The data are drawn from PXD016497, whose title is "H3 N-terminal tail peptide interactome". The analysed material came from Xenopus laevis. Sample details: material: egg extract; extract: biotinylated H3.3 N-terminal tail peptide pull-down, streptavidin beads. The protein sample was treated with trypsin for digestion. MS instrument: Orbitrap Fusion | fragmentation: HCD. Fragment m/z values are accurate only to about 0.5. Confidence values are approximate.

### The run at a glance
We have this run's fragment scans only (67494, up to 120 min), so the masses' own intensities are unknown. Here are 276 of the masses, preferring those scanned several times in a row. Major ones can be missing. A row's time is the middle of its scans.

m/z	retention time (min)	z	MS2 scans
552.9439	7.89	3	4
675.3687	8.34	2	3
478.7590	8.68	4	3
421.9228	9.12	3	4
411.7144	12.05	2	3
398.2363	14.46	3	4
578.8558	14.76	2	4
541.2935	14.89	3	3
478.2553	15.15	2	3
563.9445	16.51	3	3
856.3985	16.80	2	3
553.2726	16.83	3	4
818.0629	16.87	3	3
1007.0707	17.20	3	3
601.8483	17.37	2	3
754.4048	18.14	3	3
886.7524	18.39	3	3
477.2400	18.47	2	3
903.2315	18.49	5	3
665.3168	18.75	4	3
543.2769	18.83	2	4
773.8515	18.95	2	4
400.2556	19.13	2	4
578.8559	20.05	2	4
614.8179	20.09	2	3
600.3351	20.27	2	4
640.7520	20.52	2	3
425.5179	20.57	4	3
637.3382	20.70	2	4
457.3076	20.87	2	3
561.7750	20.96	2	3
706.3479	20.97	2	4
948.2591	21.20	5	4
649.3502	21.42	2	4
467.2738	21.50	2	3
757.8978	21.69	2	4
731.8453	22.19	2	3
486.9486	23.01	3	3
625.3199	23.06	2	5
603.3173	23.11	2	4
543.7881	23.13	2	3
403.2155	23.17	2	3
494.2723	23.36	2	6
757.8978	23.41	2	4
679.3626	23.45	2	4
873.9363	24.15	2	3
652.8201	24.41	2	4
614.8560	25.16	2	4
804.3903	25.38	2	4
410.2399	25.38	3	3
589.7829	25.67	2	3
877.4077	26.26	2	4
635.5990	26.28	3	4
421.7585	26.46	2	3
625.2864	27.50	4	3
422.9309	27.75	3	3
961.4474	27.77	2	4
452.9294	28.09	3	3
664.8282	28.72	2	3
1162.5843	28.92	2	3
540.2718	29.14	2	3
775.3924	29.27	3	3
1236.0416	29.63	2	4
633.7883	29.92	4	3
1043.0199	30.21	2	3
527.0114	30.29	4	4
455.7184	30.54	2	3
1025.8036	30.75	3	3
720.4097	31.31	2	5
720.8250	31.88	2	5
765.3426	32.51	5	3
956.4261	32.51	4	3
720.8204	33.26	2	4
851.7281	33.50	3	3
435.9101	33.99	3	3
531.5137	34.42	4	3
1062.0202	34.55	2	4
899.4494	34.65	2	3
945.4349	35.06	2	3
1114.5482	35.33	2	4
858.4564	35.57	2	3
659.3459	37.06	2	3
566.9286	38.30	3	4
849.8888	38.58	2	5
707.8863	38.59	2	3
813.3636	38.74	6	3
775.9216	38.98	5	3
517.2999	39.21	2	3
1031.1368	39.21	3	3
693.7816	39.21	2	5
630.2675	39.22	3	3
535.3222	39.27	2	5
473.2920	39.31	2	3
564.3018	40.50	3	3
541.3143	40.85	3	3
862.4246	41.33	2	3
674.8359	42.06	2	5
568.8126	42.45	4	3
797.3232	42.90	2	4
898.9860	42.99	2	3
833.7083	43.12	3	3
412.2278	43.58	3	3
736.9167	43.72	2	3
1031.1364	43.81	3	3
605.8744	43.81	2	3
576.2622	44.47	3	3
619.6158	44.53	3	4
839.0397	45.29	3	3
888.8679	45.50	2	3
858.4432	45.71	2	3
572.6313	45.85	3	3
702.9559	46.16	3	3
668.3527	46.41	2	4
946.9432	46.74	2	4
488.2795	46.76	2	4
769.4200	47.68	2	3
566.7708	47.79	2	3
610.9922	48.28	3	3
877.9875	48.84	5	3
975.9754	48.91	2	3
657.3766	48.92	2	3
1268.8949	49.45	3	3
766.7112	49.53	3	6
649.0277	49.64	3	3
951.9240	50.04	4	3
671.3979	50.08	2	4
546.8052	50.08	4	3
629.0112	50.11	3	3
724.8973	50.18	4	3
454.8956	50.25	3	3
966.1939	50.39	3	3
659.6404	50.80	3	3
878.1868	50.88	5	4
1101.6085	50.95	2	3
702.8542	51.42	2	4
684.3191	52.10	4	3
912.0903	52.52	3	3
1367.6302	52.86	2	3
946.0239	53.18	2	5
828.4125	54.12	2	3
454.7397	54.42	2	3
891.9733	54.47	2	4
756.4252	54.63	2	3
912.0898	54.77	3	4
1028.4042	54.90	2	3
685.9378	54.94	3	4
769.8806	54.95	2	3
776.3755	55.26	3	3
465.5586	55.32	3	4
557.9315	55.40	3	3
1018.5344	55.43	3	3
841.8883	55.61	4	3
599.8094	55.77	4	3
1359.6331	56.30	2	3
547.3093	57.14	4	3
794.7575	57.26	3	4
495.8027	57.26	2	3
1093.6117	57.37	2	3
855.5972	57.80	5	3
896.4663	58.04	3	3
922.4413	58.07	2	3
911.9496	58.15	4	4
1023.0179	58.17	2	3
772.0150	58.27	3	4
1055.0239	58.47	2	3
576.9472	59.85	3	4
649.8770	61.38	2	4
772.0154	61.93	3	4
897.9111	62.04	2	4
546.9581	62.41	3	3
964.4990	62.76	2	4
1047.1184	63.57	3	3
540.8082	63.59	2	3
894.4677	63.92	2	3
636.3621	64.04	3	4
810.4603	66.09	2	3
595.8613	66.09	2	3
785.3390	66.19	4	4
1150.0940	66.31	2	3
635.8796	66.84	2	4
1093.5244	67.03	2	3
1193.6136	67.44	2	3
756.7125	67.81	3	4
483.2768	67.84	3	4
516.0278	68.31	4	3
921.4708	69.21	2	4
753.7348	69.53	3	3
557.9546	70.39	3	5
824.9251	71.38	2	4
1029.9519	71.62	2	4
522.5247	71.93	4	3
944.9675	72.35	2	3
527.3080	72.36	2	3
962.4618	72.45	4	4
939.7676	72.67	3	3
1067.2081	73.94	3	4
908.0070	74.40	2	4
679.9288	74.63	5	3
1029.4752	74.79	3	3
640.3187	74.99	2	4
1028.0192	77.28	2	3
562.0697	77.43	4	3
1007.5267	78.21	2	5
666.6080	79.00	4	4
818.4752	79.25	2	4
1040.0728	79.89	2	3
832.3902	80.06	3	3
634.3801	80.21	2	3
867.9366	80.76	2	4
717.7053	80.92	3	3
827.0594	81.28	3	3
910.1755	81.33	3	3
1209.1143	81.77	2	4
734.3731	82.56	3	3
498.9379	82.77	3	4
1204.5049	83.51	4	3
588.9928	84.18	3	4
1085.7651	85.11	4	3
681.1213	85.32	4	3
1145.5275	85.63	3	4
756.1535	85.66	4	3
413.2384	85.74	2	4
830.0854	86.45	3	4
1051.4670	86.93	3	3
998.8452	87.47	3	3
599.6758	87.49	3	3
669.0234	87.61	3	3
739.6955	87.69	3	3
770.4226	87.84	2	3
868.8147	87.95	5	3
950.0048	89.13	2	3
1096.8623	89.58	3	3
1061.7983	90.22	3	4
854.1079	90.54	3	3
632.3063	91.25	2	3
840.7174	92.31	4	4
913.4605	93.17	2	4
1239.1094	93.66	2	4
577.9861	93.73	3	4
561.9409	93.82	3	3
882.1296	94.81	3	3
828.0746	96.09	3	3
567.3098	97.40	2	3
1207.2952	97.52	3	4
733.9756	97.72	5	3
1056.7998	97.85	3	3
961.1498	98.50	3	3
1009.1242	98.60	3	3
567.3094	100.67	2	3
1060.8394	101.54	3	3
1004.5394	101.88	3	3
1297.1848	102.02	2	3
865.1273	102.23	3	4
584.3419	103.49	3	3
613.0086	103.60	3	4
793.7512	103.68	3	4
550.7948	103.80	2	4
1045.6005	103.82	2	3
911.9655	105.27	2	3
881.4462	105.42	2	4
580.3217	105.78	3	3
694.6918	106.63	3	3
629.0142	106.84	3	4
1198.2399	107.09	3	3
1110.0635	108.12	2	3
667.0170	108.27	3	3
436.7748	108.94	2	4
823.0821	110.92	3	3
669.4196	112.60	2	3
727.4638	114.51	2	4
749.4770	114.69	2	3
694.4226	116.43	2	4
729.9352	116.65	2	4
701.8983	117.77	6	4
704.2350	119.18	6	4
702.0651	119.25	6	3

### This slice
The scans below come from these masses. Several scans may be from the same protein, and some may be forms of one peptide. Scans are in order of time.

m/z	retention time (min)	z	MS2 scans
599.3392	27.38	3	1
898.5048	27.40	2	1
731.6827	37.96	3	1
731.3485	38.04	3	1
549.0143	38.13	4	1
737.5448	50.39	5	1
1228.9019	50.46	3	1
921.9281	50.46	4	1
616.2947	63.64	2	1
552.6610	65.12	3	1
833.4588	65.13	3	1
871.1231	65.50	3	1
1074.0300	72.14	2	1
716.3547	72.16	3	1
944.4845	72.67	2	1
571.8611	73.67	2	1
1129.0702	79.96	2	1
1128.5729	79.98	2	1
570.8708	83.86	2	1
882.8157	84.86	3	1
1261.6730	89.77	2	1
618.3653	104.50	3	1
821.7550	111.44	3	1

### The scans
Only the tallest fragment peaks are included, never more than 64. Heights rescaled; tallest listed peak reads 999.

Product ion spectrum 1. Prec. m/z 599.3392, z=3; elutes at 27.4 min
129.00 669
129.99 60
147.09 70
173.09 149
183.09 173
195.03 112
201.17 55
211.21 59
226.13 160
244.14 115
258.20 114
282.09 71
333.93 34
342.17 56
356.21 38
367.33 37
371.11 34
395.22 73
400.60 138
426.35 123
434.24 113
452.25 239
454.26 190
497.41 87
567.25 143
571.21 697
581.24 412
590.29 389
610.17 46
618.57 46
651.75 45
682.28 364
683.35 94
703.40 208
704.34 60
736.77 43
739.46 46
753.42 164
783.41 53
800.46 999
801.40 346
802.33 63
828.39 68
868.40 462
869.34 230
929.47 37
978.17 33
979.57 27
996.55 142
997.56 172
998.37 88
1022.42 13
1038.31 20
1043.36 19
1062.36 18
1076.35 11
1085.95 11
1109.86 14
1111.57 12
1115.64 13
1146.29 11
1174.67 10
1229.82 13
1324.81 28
Peak identities: 590.29 is y(5) | 703.40 is y(6) +I | 800.46 is y(7) +P | 400.60 is y(7)^2 | 258.20 is b(2) +RT | 454.26 is b(4) +PV | 567.25 is b(5) +I | 682.28 is b(6) +D | 753.42 is b(7) +A | 868.40 is b(8) +D | 996.55 is b(9) +K | 783.41 is y(7)-NH3 | 979.57 is b(9)-NH3 | 129.00 is a(1) | 683.35 is b(6) 13C | 704.34 is y(6) 13C | 801.40 is y(7) 13C | 869.34 is b(8) 13C
Top candidate: RTPVIDADKPISSQLR
Estimated probability: 99%

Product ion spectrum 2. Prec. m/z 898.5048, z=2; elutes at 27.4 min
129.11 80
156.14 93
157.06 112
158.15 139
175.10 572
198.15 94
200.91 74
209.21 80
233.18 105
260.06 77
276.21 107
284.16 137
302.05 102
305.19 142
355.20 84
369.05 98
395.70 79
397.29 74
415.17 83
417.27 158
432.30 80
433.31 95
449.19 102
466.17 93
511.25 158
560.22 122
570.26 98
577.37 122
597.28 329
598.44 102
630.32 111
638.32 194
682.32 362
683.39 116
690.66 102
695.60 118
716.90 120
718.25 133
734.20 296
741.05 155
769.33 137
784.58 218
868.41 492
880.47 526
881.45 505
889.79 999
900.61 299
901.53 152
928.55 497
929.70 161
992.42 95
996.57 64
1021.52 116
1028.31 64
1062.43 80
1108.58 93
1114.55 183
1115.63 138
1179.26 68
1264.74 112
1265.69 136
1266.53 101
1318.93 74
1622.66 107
The same neutral mass as scan 1, in a different charge state and at about the same time. The peaks in common include that scan's b(6), b(8) and b(9).
Peak identities: 175.10 is y(1) +R | 928.55 is y(8) | 1114.55 is y(10) +AD | 355.20 is b(3) +RTP | 682.32 is b(6) +VID | 868.41 is b(8) +AD | 996.57 is b(9) +K | 157.06 is y(1)-H2O | 158.15 is y(1)-NH3 | 129.11 is a(1) | 1265.69 is a(12) | 889.79 is prec-H2O^2 | 683.39 is b(6) 13C | 929.70 is y(8) 13C | 1115.63 is y(10) 13C
Top candidate: RTPVIDADKPISSQLR
Estimated probability: 90%

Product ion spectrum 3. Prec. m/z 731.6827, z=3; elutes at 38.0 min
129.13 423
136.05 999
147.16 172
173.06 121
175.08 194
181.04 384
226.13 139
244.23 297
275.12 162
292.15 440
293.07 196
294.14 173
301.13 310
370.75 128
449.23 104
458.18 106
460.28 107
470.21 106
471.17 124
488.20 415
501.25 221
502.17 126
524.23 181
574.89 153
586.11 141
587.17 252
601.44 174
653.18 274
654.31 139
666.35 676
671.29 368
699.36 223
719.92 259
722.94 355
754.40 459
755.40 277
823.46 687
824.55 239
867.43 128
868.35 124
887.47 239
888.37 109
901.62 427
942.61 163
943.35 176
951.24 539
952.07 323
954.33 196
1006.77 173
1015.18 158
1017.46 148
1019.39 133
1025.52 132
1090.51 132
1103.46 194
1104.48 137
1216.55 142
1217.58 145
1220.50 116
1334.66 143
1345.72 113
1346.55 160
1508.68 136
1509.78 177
Peak identities: 175.08 is y(1) +R | 501.25 is y(3) +YY | 887.47 is y(6) +EEK | 1103.46 is y(8) +SE | 1216.55 is y(9) +L | 1345.72 is y(10) +E | 1508.68 is y(11) +Y | 823.46 is y(12)^2 +H | 901.62 is y(14)^2 +GV | 601.44 is y(14)^3 | 951.24 is y(15)^2 +V | 1015.18 is y(16)^2 +Q | 292.15 is b(2) +YQ | 653.18 is b(11)^2 | 275.12 is b(2)-NH3 | 666.35 is b(6)-H2O | 136.05 is imm(Y) | 888.37 is y(6) 13C | 1104.48 is y(8) 13C
Top candidate: YQVGVHYELSEEEKYYR isolated at M+1
Estimated probability: 99%

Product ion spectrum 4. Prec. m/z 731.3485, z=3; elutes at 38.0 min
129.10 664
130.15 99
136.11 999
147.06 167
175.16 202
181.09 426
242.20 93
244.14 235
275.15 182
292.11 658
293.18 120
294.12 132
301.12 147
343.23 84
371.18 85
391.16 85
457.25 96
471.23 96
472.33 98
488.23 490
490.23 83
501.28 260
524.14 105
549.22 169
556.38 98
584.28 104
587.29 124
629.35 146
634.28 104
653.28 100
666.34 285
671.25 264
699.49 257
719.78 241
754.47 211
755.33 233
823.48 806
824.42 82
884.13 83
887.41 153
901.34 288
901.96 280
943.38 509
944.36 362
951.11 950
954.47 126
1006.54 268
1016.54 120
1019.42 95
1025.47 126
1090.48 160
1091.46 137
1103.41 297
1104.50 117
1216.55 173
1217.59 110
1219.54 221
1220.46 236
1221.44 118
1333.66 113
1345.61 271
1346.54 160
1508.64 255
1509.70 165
Peak identities: 175.16 is y(1) +R | 501.28 is y(3) +YY | 629.35 is y(4) +K | 887.41 is y(6) +EE | 1016.54 is y(7) +E | 1103.41 is y(8) +S | 1216.55 is y(9) +L | 1345.61 is y(10) +E | 1508.64 is y(11) +Y | 755.33 is y(11)^2 | 823.48 is y(12)^2 +H | 901.34 is y(14)^2 +GV | 951.11 is y(15)^2 +V | 292.11 is b(2) +YQ | 391.16 is b(3) +V | 488.23 is b(8)^2 | 653.28 is b(11)^2 +LSE | 275.15 is b(2)-NH3 | 666.34 is b(6)-H2O | 136.11 is imm(Y) | 1104.50 is y(8) 13C | 1217.59 is y(9) 13C | 1346.54 is y(10) 13C | 1509.70 is y(11) 13C
Top candidate: YQVGVHYELSEEEKYYR
Estimated probability: 99%

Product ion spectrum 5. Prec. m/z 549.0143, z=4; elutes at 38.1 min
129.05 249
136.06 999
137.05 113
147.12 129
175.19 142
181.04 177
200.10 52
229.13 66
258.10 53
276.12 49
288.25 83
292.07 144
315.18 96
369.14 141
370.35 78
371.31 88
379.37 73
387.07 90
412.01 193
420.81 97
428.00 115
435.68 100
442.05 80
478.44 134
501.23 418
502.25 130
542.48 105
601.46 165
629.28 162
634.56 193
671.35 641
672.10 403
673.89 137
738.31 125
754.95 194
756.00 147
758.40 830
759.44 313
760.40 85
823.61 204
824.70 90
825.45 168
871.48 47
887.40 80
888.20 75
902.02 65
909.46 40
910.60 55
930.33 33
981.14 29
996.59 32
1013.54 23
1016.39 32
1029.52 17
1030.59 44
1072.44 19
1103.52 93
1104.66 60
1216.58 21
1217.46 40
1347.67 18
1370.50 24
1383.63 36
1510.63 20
Peak identities: 175.19 is y(1) +R | 501.23 is y(3) +YY | 629.28 is y(4) +K | 315.18 is y(4)^2 | 758.40 is y(5) +E | 887.40 is y(6) +E | 1016.39 is y(7) +E | 1103.52 is y(8) +S | 1216.58 is y(9) +L | 754.95 is y(11)^2 +YE | 823.61 is y(12)^2 +H | 601.46 is y(14)^3 +GV | 634.56 is y(15)^3 +V | 292.07 is b(2) +YQ | 671.35 is y(16)-H2O^3 or y(16)-NH3^3 | 136.06 is imm(Y) | 502.25 is y(3) 13C | 759.44 is y(5) 13C | 1104.66 is y(8) 13C
Top candidate: YQVGVHYELSEEEKYYR isolated at M+1
Estimated probability: 99%

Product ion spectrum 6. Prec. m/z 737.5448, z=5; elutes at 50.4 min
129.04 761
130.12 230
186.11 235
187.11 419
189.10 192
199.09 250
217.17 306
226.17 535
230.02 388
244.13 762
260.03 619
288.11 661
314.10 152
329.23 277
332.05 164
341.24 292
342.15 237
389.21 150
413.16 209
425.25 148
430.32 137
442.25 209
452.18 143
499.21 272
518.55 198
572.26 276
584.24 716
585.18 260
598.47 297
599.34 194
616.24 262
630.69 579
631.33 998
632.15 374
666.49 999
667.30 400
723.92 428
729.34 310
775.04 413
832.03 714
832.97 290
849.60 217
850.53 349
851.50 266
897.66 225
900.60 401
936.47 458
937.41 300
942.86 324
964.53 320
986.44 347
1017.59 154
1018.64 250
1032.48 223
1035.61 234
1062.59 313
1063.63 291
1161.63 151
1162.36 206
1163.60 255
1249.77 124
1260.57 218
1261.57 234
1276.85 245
Peak identities: 244.13 is y(2) +PK | 187.11 is y(3)^2 +E | 430.32 is y(4) +G | 584.24 is y(6) +PG | 425.25 is y(8)^2 +HK | 936.47 is y(9) +S | 1035.61 is y(10) +V | 518.55 is y(10)^2 | 1163.60 is y(11) +Q | 1260.57 is y(12) +P | 666.49 is y(13)^2 +A | 723.92 is y(14)^2 +D | 832.03 is y(16)^2 +DT | 897.66 is y(17)^2 +M | 1161.63 is y(22)^2 | 1276.85 is y(24)^2 +DD | 288.11 is b(2) +TW | 389.21 is b(3) +T | 616.24 is b(5) +QV | 729.34 is b(6) +L | 129.04 is y(1)-H2O | 226.17 is y(2)-H2O | 413.16 is y(4)-NH3 | 499.21 is b(4)-H2O | 260.03 is a(2) | 585.18 is y(6) 13C | 937.41 is y(9) 13C
Top candidate: TWTQVLMGQSDDKADVDMDTDAPQVSHKPGGEPK
Estimated probability: 99%

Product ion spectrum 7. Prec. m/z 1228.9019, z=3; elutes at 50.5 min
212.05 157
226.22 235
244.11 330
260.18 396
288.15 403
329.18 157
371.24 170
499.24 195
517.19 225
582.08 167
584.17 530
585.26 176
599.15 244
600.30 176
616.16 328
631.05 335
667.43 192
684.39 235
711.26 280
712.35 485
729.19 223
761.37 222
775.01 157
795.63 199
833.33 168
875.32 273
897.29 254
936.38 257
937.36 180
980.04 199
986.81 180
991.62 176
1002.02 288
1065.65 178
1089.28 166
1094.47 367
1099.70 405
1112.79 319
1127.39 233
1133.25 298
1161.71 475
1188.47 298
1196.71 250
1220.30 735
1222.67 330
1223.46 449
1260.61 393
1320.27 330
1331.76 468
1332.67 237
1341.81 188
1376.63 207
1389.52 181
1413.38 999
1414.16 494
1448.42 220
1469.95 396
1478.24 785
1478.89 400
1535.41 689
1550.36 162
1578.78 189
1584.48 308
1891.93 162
Peak identities: 244.11 is y(2) +PK | 584.17 is y(6) | 712.35 is y(7) +K | 936.38 is y(9) +SH | 1260.61 is y(12) +PQV | 1331.76 is y(13) +A | 897.29 is y(17)^2 | 1161.71 is y(22)^2 | 1320.27 is y(25)^2 +SDD | 1413.38 is y(27)^2 +GQ(deam) | 1478.89 is y(28)^2 +M | 1535.41 is y(29)^2 +L | 1584.48 is y(30)^2 +V | 1099.70 is y(31)^3 +Q | 288.15 is b(2) +TW | 517.19 is b(4) +TQ | 616.16 is b(5) +V | 729.19 is b(6) +L | 1891.93 is b(17) | 226.22 is y(2)-H2O | 371.24 is b(3)-H2O | 499.24 is b(4)-H2O | 599.15 is b(5)-NH3 | 711.26 is b(6)-H2O | 260.18 is a(2) | 631.05 is y(12)^2 or y(18)-H2O^3 | 1133.25 is y(32)^3 or b(10) | 585.26 is y(6) 13C | 937.36 is y(9) 13C | 1332.67 is y(13) 13C
Top candidate: TWTQVLMGQ(deam)SDDKADVDMDTDAPQVSHKPGGEPK
Estimated probability: 45%
Runners-up: TWTQVLMGQSDDKADVDMDTDAPQVSHKPGGEPK isolated at M+1 - 40%
The extra dalton could be deamidation or an isotope peak.

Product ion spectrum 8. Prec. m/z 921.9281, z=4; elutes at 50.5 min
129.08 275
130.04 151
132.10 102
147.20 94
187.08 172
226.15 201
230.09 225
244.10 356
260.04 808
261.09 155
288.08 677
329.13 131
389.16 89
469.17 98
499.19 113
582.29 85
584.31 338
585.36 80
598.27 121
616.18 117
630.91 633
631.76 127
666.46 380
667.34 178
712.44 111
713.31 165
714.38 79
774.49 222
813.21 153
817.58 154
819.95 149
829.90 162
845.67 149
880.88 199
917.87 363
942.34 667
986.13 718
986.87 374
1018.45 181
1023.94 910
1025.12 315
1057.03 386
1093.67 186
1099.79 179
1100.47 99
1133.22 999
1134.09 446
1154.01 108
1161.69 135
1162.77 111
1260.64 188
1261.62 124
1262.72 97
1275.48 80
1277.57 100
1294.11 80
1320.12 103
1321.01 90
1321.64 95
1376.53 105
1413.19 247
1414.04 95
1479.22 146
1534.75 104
Peak identities: 147.20 is y(1) +K | 244.10 is y(2) +P | 187.08 is y(3)^2 +E | 584.31 is y(6) +PGG | 712.44 is y(7) +K | 582.29 is y(11)^2 | 1260.64 is y(12) +P | 630.91 is y(12)^2 | 666.46 is y(13)^2 +A | 774.49 is y(15)^2 +TD | 1161.69 is y(22)^2 | 813.21 is y(23)^3 +D | 1320.12 is y(25)^2 +SD | 942.34 is y(27)^3 +GQ | 986.13 is y(28)^3 +M | 1534.75 is y(29)^2 +L | 1023.94 is y(29)^3 | 1133.22 is y(32)^3 +TQV | 288.08 is b(2) +TW | 389.16 is b(3) +T | 616.18 is b(5) +QV | 129.08 is y(1)-H2O | 226.15 is y(2)-H2O | 499.19 is b(4)-H2O | 598.27 is b(5)-H2O | 260.04 is a(2) | 469.17 is y(5)-H2O or y(9)^2 | 585.36 is y(6) 13C | 1261.62 is y(12) 13C
Top candidate: TWTQVLMGQSDDKADVDMDTDAPQVSHKPGGEPK isolated at M+1
Estimated probability: 70%
Runners-up: TWTQVLMGQ(deam)SDDKADVDMDTDAPQVSHKPGGEPK - 15%

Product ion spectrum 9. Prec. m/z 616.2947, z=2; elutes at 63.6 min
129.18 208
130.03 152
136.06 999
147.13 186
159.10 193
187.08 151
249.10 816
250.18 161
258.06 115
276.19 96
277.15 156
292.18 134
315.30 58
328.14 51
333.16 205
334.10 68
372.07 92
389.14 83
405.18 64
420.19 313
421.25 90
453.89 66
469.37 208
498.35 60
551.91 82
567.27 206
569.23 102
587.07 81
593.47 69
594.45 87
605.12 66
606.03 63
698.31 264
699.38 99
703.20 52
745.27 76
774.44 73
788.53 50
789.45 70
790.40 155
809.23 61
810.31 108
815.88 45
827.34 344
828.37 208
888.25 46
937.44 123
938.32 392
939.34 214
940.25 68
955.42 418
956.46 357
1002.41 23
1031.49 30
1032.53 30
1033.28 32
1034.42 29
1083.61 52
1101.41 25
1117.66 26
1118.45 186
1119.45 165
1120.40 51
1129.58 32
Peak identities: 147.13 is y(1) +K | 333.16 is y(2) +W | 420.19 is y(3) +S | 567.27 is y(4) +F | 698.31 is y(5) +M | 827.34 is y(6) +E | 955.42 is y(7) +Q | 1118.45 is y(8) +Y | 277.15 is b(2) +LY | 405.18 is b(3) +Q | 129.18 is y(1)-H2O | 315.30 is y(2)-H2O | 810.31 is y(6)-NH3 | 937.44 is y(7)-H2O | 469.37 is y(7)-H2O^2 | 1101.41 is y(8)-NH3 | 249.10 is a(2) | 136.06 is imm(Y) | 159.10 is imm(W) | 421.25 is y(3) 13C | 699.38 is y(5) 13C | 828.37 is y(6) 13C | 1119.45 is y(8) 13C
Top candidate: LYQEMFSWK
Estimated probability: 99%

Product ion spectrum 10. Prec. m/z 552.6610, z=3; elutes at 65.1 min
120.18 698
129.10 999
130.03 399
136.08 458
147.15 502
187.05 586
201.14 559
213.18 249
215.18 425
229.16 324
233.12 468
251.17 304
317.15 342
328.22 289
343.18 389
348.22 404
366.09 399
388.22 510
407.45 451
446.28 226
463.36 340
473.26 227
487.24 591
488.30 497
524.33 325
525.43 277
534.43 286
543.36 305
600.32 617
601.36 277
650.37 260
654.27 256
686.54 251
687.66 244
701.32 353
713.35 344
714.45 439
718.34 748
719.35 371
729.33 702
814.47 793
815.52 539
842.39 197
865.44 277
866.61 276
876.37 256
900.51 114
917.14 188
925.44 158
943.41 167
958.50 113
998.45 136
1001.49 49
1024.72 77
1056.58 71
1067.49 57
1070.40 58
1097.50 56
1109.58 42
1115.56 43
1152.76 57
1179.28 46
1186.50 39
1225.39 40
Peak identities: 147.15 is y(1) +K | 317.15 is y(3) +GL | 388.22 is y(4) +A | 487.24 is y(5) +V | 600.32 is y(6) +L | 713.35 is y(7) +L | 814.47 is y(8) +T | 650.37 is y(12)^2 | 714.45 is y(13)^2 +E | 229.16 is b(2) +VE | 729.33 is b(6) | 842.39 is b(7) +I | 943.41 is b(8) +T | 1056.58 is b(9) +L | 129.10 is y(1)-H2O | 925.44 is b(8)-H2O | 463.36 is b(8)-H2O^2 | 201.14 is a(2) | 601.36 is y(6) 13C | 815.52 is y(8) 13C
Top candidate: VEERNTITLLVAGLK
Estimated probability: 99%

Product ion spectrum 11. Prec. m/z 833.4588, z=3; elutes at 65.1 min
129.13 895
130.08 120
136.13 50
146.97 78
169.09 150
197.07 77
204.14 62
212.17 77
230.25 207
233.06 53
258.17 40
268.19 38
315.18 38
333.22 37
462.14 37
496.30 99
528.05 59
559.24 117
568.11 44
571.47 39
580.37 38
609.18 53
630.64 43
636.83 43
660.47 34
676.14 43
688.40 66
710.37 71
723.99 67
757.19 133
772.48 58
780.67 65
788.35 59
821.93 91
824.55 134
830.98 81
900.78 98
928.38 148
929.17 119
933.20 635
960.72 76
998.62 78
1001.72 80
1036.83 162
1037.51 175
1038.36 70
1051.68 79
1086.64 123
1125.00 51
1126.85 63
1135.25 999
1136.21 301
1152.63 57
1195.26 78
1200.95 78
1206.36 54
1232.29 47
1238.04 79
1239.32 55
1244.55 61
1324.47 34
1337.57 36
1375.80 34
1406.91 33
Peak identities: 146.97 is y(1) +K | 204.14 is y(2) +G | 333.22 is y(3) +E | 496.30 is y(4) +Y | 609.18 is y(5) +I | 710.37 is y(6) +T | 1001.72 is y(18)^2 | 1037.51 is y(19)^2 +A | 1086.64 is y(20)^2 +V | 1135.25 is y(21)^2 +P | 757.19 is y(21)^3 | 230.25 is b(2) +TK | 129.13 is y(1)-H2O | 315.18 is y(3)-H2O | 212.17 is b(2)-H2O | 559.24 is b(16)^3 or y(10)-H2O^2 | 136.13 is imm(Y)
Top candidate: TKPVAGNLRPEEALQALTIYEGK
Estimated probability: 99%

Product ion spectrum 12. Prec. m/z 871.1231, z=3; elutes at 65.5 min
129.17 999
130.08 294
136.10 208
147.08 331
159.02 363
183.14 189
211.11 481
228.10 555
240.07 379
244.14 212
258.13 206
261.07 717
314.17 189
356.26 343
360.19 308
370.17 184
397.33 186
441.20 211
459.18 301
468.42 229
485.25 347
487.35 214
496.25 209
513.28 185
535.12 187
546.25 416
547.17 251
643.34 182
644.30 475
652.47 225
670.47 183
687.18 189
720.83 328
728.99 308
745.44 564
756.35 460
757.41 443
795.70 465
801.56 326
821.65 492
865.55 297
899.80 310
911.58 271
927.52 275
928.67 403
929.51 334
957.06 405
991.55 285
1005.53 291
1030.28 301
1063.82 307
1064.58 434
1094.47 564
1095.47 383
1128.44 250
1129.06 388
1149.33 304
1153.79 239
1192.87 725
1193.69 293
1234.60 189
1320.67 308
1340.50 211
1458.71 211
Peak identities: 147.08 is y(1) +K | 261.07 is y(2) +N | 360.19 is y(3) +V | 546.25 is y(4) +W | 756.35 is y(6) +PI | 1320.67 is y(11) | 899.80 is y(15)^2 | 957.06 is y(16)^2 +D | 1063.82 is y(18)^2 +VD | 1129.06 is y(19)^2 +E | 1192.87 is y(20)^2 +K | 795.70 is y(20)^3 | 228.10 is b(2) +VQ | 356.26 is b(3) +K | 485.25 is b(4) +E | 927.52 is b(8) | 928.67 is b(16)^2 | 129.17 is y(1)-H2O | 244.14 is y(2)-NH3 | 1005.53 is y(17)-H2O^2 | 211.11 is b(2)-NH3 | 136.10 is imm(Y) | 159.02 is imm(W)
Top candidate: VQKEVDDLNLHSYSNLPIWVNK
Estimated probability: 99%

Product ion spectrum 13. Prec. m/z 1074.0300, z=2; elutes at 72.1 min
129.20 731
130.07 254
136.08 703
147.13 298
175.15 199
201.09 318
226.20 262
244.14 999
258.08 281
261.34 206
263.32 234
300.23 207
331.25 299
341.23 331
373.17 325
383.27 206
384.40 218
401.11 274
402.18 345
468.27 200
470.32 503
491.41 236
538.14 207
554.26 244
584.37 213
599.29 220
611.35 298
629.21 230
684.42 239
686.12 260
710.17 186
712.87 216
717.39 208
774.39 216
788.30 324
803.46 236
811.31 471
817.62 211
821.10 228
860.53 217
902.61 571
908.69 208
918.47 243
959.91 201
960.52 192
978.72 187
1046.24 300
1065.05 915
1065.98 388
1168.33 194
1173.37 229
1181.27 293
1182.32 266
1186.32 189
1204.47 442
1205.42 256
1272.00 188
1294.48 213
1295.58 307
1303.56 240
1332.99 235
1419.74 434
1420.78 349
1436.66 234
Peak identities: 147.13 is y(1) +K | 331.25 is y(3) +AL | 402.18 is y(4) +A | 717.39 is y(6) +WE | 788.30 is y(7) +A | 538.14 is y(10)^2 +GTE | 1204.47 is y(11) +E | 1419.74 is y(13) +SK | 817.62 is y(15)^2 +DV | 902.61 is y(17)^2 +GL | 959.91 is y(18)^2 +D | 401.11 is b(4) | 629.21 is b(6) +LD | 129.20 is y(1)-H2O | 383.27 is b(4)-H2O | 611.35 is b(6)-H2O | 201.09 is a(2) | 373.17 is a(4) | 710.17 is b(7)-H2O or y(13)^2 | 1065.05 is prec-H2O^2 | 1205.42 is y(11) 13C | 1420.78 is y(13) 13C
Top candidate: EVDGLDVSKEGTEAWEAALK
Estimated probability: 99%

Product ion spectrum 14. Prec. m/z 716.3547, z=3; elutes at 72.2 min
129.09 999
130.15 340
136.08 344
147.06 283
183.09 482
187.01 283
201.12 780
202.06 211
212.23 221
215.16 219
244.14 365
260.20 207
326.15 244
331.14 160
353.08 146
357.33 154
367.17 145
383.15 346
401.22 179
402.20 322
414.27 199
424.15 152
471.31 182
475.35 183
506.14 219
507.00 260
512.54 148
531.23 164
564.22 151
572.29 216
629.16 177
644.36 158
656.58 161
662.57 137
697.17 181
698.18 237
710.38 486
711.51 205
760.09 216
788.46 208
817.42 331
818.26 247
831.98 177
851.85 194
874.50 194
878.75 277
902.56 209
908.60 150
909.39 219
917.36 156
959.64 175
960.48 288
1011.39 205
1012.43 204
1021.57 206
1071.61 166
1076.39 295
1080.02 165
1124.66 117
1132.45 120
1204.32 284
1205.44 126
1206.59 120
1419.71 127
The same neutral mass as scan 13, at another charge and at about the same time. The peaks in common include scan 13's b(6), y(1), y(3), y(4), y(7), y(13), y(15)^2 and y(17)^2.
Peak identities: 147.06 is y(1) +K | 260.20 is y(2) +L | 331.14 is y(3) +A | 402.20 is y(4) +A | 531.23 is y(5) +E | 788.46 is y(7) +AW | 917.36 is y(8) +E | 1419.71 is y(13) | 760.09 is y(14)^2 +V | 507.00 is y(14)^3 | 817.42 is y(15)^2 +D | 902.56 is y(17)^2 +GL | 401.22 is b(4) | 629.16 is b(6) +LD | 909.39 is b(17)^2 | 129.09 is y(1)-H2O | 326.15 is b(3)-H2O | 383.15 is b(4)-H2O | 201.12 is a(2)
Top candidate: EVDGLDVSKEGTEAWEAALK
Estimated probability: 99%

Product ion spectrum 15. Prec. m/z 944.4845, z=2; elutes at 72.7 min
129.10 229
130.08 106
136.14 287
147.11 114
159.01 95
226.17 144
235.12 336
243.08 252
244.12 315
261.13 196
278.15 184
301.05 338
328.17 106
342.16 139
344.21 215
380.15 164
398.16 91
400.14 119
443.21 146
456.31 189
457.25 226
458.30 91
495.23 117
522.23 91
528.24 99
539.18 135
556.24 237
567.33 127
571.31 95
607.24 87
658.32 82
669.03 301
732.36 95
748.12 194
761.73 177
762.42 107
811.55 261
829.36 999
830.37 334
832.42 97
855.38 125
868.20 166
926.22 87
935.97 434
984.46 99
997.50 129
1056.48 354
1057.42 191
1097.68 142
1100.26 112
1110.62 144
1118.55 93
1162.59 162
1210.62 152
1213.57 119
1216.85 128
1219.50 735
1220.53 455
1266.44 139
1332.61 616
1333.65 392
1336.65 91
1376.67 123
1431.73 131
Peak identities: 278.15 is y(2) +CR | 522.23 is y(4) +ED | 732.36 is y(6) +PI | 829.36 is y(7) +P | 1056.48 is y(9) +LN | 1219.50 is y(10) +Y | 1332.61 is y(11) +I | 1431.73 is y(12) +V | 457.25 is b(4) | 556.24 is b(5) +V | 832.42 is b(7) +IY | 261.13 is y(2)-NH3 | 539.18 is b(5)-NH3 | 301.05 is a(3) | 528.24 is a(5) | 136.14 is imm(Y) | 458.30 is b(4) 13C | 830.37 is y(7) 13C | 1057.42 is y(9) 13C | 1220.53 is y(10) 13C | 1333.65 is y(11) 13C
Top candidate: ITNQVIYLNPPIEDCR
Estimated probability: 99%

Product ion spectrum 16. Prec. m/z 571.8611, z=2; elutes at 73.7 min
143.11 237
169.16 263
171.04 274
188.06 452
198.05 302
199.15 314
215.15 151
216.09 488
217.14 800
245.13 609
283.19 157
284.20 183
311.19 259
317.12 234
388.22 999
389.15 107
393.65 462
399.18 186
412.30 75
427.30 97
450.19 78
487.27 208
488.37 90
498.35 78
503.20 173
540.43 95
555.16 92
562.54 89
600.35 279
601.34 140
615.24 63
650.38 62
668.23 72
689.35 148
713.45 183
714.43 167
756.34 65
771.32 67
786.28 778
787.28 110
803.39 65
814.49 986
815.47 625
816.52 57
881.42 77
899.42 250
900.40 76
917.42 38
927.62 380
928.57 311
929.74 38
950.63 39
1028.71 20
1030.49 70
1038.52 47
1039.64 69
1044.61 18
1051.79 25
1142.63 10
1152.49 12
Compared with scan 10, this peptide measures about 513.25 Da lighter. Recurring here: that scan's y(3), y(4), y(5), y(6), y(7) and y(8). Moved by the same mass: that scan's b(6) to 216.09 (b(2) here).
Peak identities: 317.12 is y(3) +GLK | 388.22 is y(4) +A | 487.27 is y(5) +V | 600.35 is y(6) +L | 713.45 is y(7) +L | 814.49 is y(8) +T | 927.62 is y(9) +I | 1028.71 is y(10) +T | 216.09 is b(2) +NT | 198.05 is b(2)-H2O | 311.19 is b(3)-H2O | 412.30 is b(4)-H2O | 188.06 is a(2) | 389.15 is y(4) 13C | 488.37 is y(5) 13C | 601.34 is y(6) 13C | 815.47 is y(8) 13C
Top candidate: NTITLLVAGLK
Estimated probability: 99%

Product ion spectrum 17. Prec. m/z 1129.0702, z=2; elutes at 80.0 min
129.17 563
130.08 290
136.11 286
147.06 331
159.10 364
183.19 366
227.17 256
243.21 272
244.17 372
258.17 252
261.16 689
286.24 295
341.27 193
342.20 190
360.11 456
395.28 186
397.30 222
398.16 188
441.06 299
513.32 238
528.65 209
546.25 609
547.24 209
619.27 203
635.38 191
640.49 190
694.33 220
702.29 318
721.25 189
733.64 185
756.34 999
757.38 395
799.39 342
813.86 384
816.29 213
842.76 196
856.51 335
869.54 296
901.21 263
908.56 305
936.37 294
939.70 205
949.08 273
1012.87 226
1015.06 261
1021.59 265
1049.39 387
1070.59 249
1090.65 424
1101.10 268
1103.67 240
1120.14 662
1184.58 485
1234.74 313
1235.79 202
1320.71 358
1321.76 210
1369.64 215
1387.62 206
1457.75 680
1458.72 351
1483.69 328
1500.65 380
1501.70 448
Peak identities: 147.06 is y(1) +K | 261.16 is y(2) +N | 360.11 is y(3) +V | 546.25 is y(4) +W | 756.34 is y(6) +PI | 869.54 is y(7) +L | 1070.59 is y(9) +SN | 1320.71 is y(11) +SY | 1457.75 is y(12) +H | 799.39 is b(7) | 936.37 is b(8) +H | 1387.62 is b(12) | 694.33 is b(12)^2 | 1500.65 is b(13) +L | 949.08 is b(16)^2 +PIW | 441.06 is b(4)-H2O | 1369.64 is b(12)-H2O | 136.11 is imm(Y) | 159.10 is imm(W) | 547.24 is y(4) 13C | 757.38 is y(6) 13C | 1321.76 is y(11) 13C | 1458.72 is y(12) 13C
Top candidate: EVDDLNLHSYSNLPIWVNK isolated at M+1
Estimated probability: 99%

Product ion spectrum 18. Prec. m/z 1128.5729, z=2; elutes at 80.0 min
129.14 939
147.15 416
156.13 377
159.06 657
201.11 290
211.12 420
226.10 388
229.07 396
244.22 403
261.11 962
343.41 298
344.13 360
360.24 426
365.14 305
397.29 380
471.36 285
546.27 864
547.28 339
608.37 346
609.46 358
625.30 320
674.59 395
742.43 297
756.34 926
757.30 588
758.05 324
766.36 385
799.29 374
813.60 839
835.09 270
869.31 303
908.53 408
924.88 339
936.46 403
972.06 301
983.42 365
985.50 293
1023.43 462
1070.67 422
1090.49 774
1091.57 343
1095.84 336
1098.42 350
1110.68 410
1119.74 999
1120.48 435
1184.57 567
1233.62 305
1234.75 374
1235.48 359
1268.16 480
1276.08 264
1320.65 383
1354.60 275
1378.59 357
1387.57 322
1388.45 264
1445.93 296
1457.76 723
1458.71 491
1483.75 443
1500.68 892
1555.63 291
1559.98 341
Against scan 12, this peptide measures about 355.22 Da lighter. Recurring here: scan 12's y(1), y(2), y(3), y(4), y(6) and y(11).
Peak identities: 147.15 is y(1) +K | 261.11 is y(2) +N | 360.24 is y(3) +V | 546.27 is y(4) +W | 756.34 is y(6) +PI | 983.42 is y(8) +NL | 1070.67 is y(9) +S | 1233.62 is y(10) +Y | 1320.65 is y(11) +S | 1457.76 is y(12) +H | 229.07 is b(2) +EV | 344.13 is b(3) +D | 799.29 is b(7) | 936.46 is b(8) +H | 1023.43 is b(9) +S | 1387.57 is b(12) +YSN | 1500.68 is b(13) +L | 129.14 is y(1)-H2O | 211.12 is b(2)-H2O | 201.11 is a(2) | 1119.74 is prec-H2O^2 | 159.06 is imm(W) | 547.28 is y(4) 13C | 757.30 is y(6) 13C | 1388.45 is b(12) 13C | 1458.71 is y(12) 13C
Top candidate: EVDDLNLHSYSNLPIWVNK
Estimated probability: 99%

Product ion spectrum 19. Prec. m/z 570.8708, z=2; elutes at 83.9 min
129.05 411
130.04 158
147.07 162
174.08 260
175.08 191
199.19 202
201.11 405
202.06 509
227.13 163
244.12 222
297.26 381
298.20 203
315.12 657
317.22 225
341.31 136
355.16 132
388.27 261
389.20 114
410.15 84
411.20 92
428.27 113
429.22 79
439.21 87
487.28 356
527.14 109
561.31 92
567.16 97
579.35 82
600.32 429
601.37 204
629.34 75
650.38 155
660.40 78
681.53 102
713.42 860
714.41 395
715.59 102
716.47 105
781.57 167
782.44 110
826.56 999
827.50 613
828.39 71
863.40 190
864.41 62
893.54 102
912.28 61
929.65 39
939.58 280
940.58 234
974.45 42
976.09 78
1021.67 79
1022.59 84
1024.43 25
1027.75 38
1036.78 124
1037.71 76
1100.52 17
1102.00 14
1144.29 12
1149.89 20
Peak identities: 147.07 is y(1) +K | 317.22 is y(3) +GL | 388.27 is y(4) +A | 487.28 is y(5) +V | 244.12 is y(5)^2 | 600.32 is y(6) +L | 713.42 is y(7) +L | 826.56 is y(8) +I | 939.58 is y(9) +I | 202.06 is b(2) +NS | 315.12 is b(3) +I | 428.27 is b(4) +I | 129.05 is y(1)-H2O | 297.26 is b(3)-H2O | 410.15 is b(4)-H2O | 411.20 is b(4)-NH3 | 863.40 is b(9)-H2O | 174.08 is a(2) | 601.37 is y(6) 13C | 714.41 is y(7) 13C | 827.50 is y(8) 13C
Top candidate: NSIILLVAGLK
Estimated probability: 99%

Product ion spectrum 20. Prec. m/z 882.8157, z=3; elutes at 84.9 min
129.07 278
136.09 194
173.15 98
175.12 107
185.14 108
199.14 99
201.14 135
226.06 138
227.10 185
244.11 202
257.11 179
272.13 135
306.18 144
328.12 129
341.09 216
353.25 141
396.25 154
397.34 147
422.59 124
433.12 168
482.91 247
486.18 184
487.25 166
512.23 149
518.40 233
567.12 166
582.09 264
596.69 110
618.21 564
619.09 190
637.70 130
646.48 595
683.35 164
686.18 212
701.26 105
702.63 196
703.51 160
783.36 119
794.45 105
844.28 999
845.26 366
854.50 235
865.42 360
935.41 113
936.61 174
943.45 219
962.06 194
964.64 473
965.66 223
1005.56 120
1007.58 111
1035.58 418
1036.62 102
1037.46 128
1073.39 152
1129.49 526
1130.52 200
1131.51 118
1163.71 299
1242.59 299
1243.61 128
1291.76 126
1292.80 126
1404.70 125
Peak identities: 618.21 is y(5) | 844.28 is y(7) +PE | 943.45 is y(8) +V | 1129.49 is y(10) +GE | 1242.59 is y(11) +L | 794.45 is b(7) | 865.42 is b(8) +A | 964.64 is b(9) +V | 482.91 is b(9)^2 | 1035.58 is b(10) +A | 518.40 is b(10)^2 | 1163.71 is b(11) +Q | 1291.76 is b(12) +Q | 646.48 is b(12)^2 | 1404.70 is b(13) +I | 129.07 is y(1)-H2O | 936.61 is a(9) | 1007.58 is a(10) | 185.14 is a(2) or b(3)^2 | 619.09 is y(5) 13C | 845.26 is y(7) 13C | 965.66 is b(9) 13C | 1036.62 is b(10) 13C | 1130.52 is y(10) 13C | 1243.61 is y(11) 13C | 1292.80 is b(12) 13C
Top candidate: VLRPQVTAVAQQILGEVPEPQDMK
Estimated probability: 99%

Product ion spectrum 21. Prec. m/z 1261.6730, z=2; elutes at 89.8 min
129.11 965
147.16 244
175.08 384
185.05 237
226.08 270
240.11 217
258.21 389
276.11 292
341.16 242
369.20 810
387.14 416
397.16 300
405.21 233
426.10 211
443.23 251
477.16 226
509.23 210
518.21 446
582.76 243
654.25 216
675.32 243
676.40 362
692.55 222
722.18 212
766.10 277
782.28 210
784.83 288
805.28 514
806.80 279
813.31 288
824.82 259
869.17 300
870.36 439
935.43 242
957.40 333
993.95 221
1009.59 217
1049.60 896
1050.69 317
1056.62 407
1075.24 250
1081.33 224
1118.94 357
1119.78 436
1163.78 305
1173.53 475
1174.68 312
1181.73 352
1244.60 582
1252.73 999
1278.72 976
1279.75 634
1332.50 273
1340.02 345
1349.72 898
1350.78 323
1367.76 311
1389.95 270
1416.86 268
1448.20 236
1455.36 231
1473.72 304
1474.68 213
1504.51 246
Peak identities: 147.16 is y(1) +K | 276.11 is y(2) +E | 405.21 is y(3) +E | 518.21 is y(4) +L | 676.40 is y(6) +SA | 805.28 is y(7) +E | 1173.53 is y(11) | 1244.60 is y(12) +A | 1473.72 is y(15) +GGD | 369.20 is b(3) +RLV | 692.55 is b(6) +PLL | 1049.60 is b(9) +LED | 1163.78 is b(11) +GG | 1278.72 is b(12) +D | 1349.72 is b(13) +A | 387.14 is y(3)-H2O | 129.11 is a(1) | 341.16 is a(3) | 675.32 is b(6)-NH3 or b(13)^2 | 1252.73 is prec-H2O^2 | 1050.69 is b(9) 13C | 1174.68 is y(11) 13C | 1279.75 is b(12) 13C | 1350.78 is b(13) 13C | 1474.68 is y(15) 13C
Top candidate: RLVPLLLEDGGDAPASLESALEEK
Estimated probability: 99%

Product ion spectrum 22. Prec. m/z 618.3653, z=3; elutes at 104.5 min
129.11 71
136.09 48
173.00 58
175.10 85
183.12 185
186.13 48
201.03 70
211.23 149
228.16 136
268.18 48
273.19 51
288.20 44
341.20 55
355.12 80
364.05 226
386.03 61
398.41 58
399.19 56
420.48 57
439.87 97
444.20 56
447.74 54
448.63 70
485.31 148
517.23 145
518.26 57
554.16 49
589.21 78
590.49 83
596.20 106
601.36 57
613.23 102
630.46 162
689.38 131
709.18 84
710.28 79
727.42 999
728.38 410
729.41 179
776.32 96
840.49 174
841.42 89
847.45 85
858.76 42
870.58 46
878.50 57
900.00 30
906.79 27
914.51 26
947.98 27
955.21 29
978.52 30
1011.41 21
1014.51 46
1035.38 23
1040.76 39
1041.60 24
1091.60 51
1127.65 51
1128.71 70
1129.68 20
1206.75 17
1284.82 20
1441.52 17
Peak identities: 175.10 is y(1) +R | 288.20 is y(2) +L | 517.23 is y(4) +TQ | 630.46 is y(5) +I | 727.42 is y(6) +P | 840.49 is y(7) +L | 1040.76 is y(9) +TV | 1127.65 is y(10) +S | 870.58 is y(16)^2 | 228.16 is b(2) +LN | 341.20 is b(3) +L | 613.23 is b(6) +SNA | 914.51 is b(9) +IST | 596.20 is b(6)-NH3 | 1206.75 is b(12)-NH3 | 364.05 is y(6)^2 or b(7)^2 | 518.26 is y(4) 13C | 728.38 is y(6) 13C | 841.42 is y(7) 13C | 1041.60 is y(9) 13C
Top candidate: LNLSNAISTVLPITQLR
Estimated probability: 99%

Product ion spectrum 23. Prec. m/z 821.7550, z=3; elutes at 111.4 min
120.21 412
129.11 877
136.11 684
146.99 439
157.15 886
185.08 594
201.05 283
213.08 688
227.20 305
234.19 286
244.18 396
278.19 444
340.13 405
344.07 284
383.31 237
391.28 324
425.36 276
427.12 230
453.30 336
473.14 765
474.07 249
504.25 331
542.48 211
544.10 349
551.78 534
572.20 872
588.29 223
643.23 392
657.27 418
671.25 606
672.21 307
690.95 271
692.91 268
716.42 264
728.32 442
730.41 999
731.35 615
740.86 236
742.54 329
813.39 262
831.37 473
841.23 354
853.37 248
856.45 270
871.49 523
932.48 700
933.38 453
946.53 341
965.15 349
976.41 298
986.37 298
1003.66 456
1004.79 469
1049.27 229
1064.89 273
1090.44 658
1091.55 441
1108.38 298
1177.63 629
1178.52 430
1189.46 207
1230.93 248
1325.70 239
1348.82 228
Peak identities: 146.99 is y(1) +K | 278.19 is y(2) +M | 391.28 is y(3) +L | 504.25 is y(4) +L | 730.41 is y(6) +PE | 831.37 is y(7) +T | 932.48 is y(8) +T | 1003.66 is y(9) +A | 1090.44 is y(10) +S | 1177.63 is y(11) +S | 185.08 is b(2) +AL | 657.27 is b(6) | 129.11 is y(1)-H2O | 813.39 is y(7)-H2O | 986.37 is y(9)-NH3 | 157.15 is a(2) | 120.21 is imm(F) | 731.35 is y(6) 13C | 933.38 is y(8) 13C | 1178.52 is y(11) 13C
Top candidate: ALPDMEVVGLNFSSATTPELLMK
Estimated probability: 99%

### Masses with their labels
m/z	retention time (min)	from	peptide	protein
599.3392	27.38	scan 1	RTPVIDADKPISSQLR	dync1h1.L
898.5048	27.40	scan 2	RTPVIDADKPISSQLR	dync1h1.L
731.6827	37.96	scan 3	YQVGVHYELSEEEKYYR isolated at M+1	dync1h1.L
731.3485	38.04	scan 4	YQVGVHYELSEEEKYYR	dync1h1.L
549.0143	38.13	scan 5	YQVGVHYELSEEEKYYR isolated at M+1	dync1h1.L
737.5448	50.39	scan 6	TWTQVLMGQSDDKADVDMDTDAPQVSHKPGGEPK	dync1h1.L
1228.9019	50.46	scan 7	TWTQVLMGQ(deam)SDDKADVDMDTDAPQVSHKPGGEPK (uncertain)	dync1h1.L
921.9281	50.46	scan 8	TWTQVLMGQSDDKADVDMDTDAPQVSHKPGGEPK isolated at M+1 (modification uncertain)	dync1h1.L
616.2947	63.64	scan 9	LYQEMFSWK	dync1h1.L
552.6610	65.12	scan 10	VEERNTITLLVAGLK	a variant or close relative of dync1h1.L
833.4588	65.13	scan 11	TKPVAGNLRPEEALQALTIYEGK	a variant or close relative of dync1h1.L
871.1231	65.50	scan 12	VQKEVDDLNLHSYSNLPIWVNK	dync1h1.L
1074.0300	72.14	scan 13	EVDGLDVSKEGTEAWEAALK	dync1h1.L
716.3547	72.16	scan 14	EVDGLDVSKEGTEAWEAALK	dync1h1.L
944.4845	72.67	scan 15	ITNQVIYLNPPIEDCR	dync1h1.L
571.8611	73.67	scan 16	NTITLLVAGLK	a variant or close relative of dync1h1.L
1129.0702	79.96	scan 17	EVDDLNLHSYSNLPIWVNK isolated at M+1	dync1h1.L
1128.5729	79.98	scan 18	EVDDLNLHSYSNLPIWVNK	dync1h1.L
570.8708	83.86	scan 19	NSIILLVAGLK	dync1h1.L
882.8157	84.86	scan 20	VLRPQVTAVAQQILGEVPEPQDMK	a variant or close relative of dync1h1.L
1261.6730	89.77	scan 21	RLVPLLLEDGGDAPASLESALEEK	dync1h1.L
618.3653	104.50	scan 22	LNLSNAISTVLPITQLR	a variant or close relative of dync1h1.L
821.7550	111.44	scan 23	ALPDMEVVGLNFSSATTPELLMK	a variant or close relative of dync1h1.L

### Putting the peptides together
- Scans 1, 2, 3, 4, 5, 6, 7, 8, 9, 10, 11, 12, 13, 14, 15, 16, 17, 18, 19, 20, 21, 22 and 23: 16 peptides of Cytoplasmic dynein 1 heavy chain 1 (dync1h1.L, A0A1L8F9X9) or of its close relatives.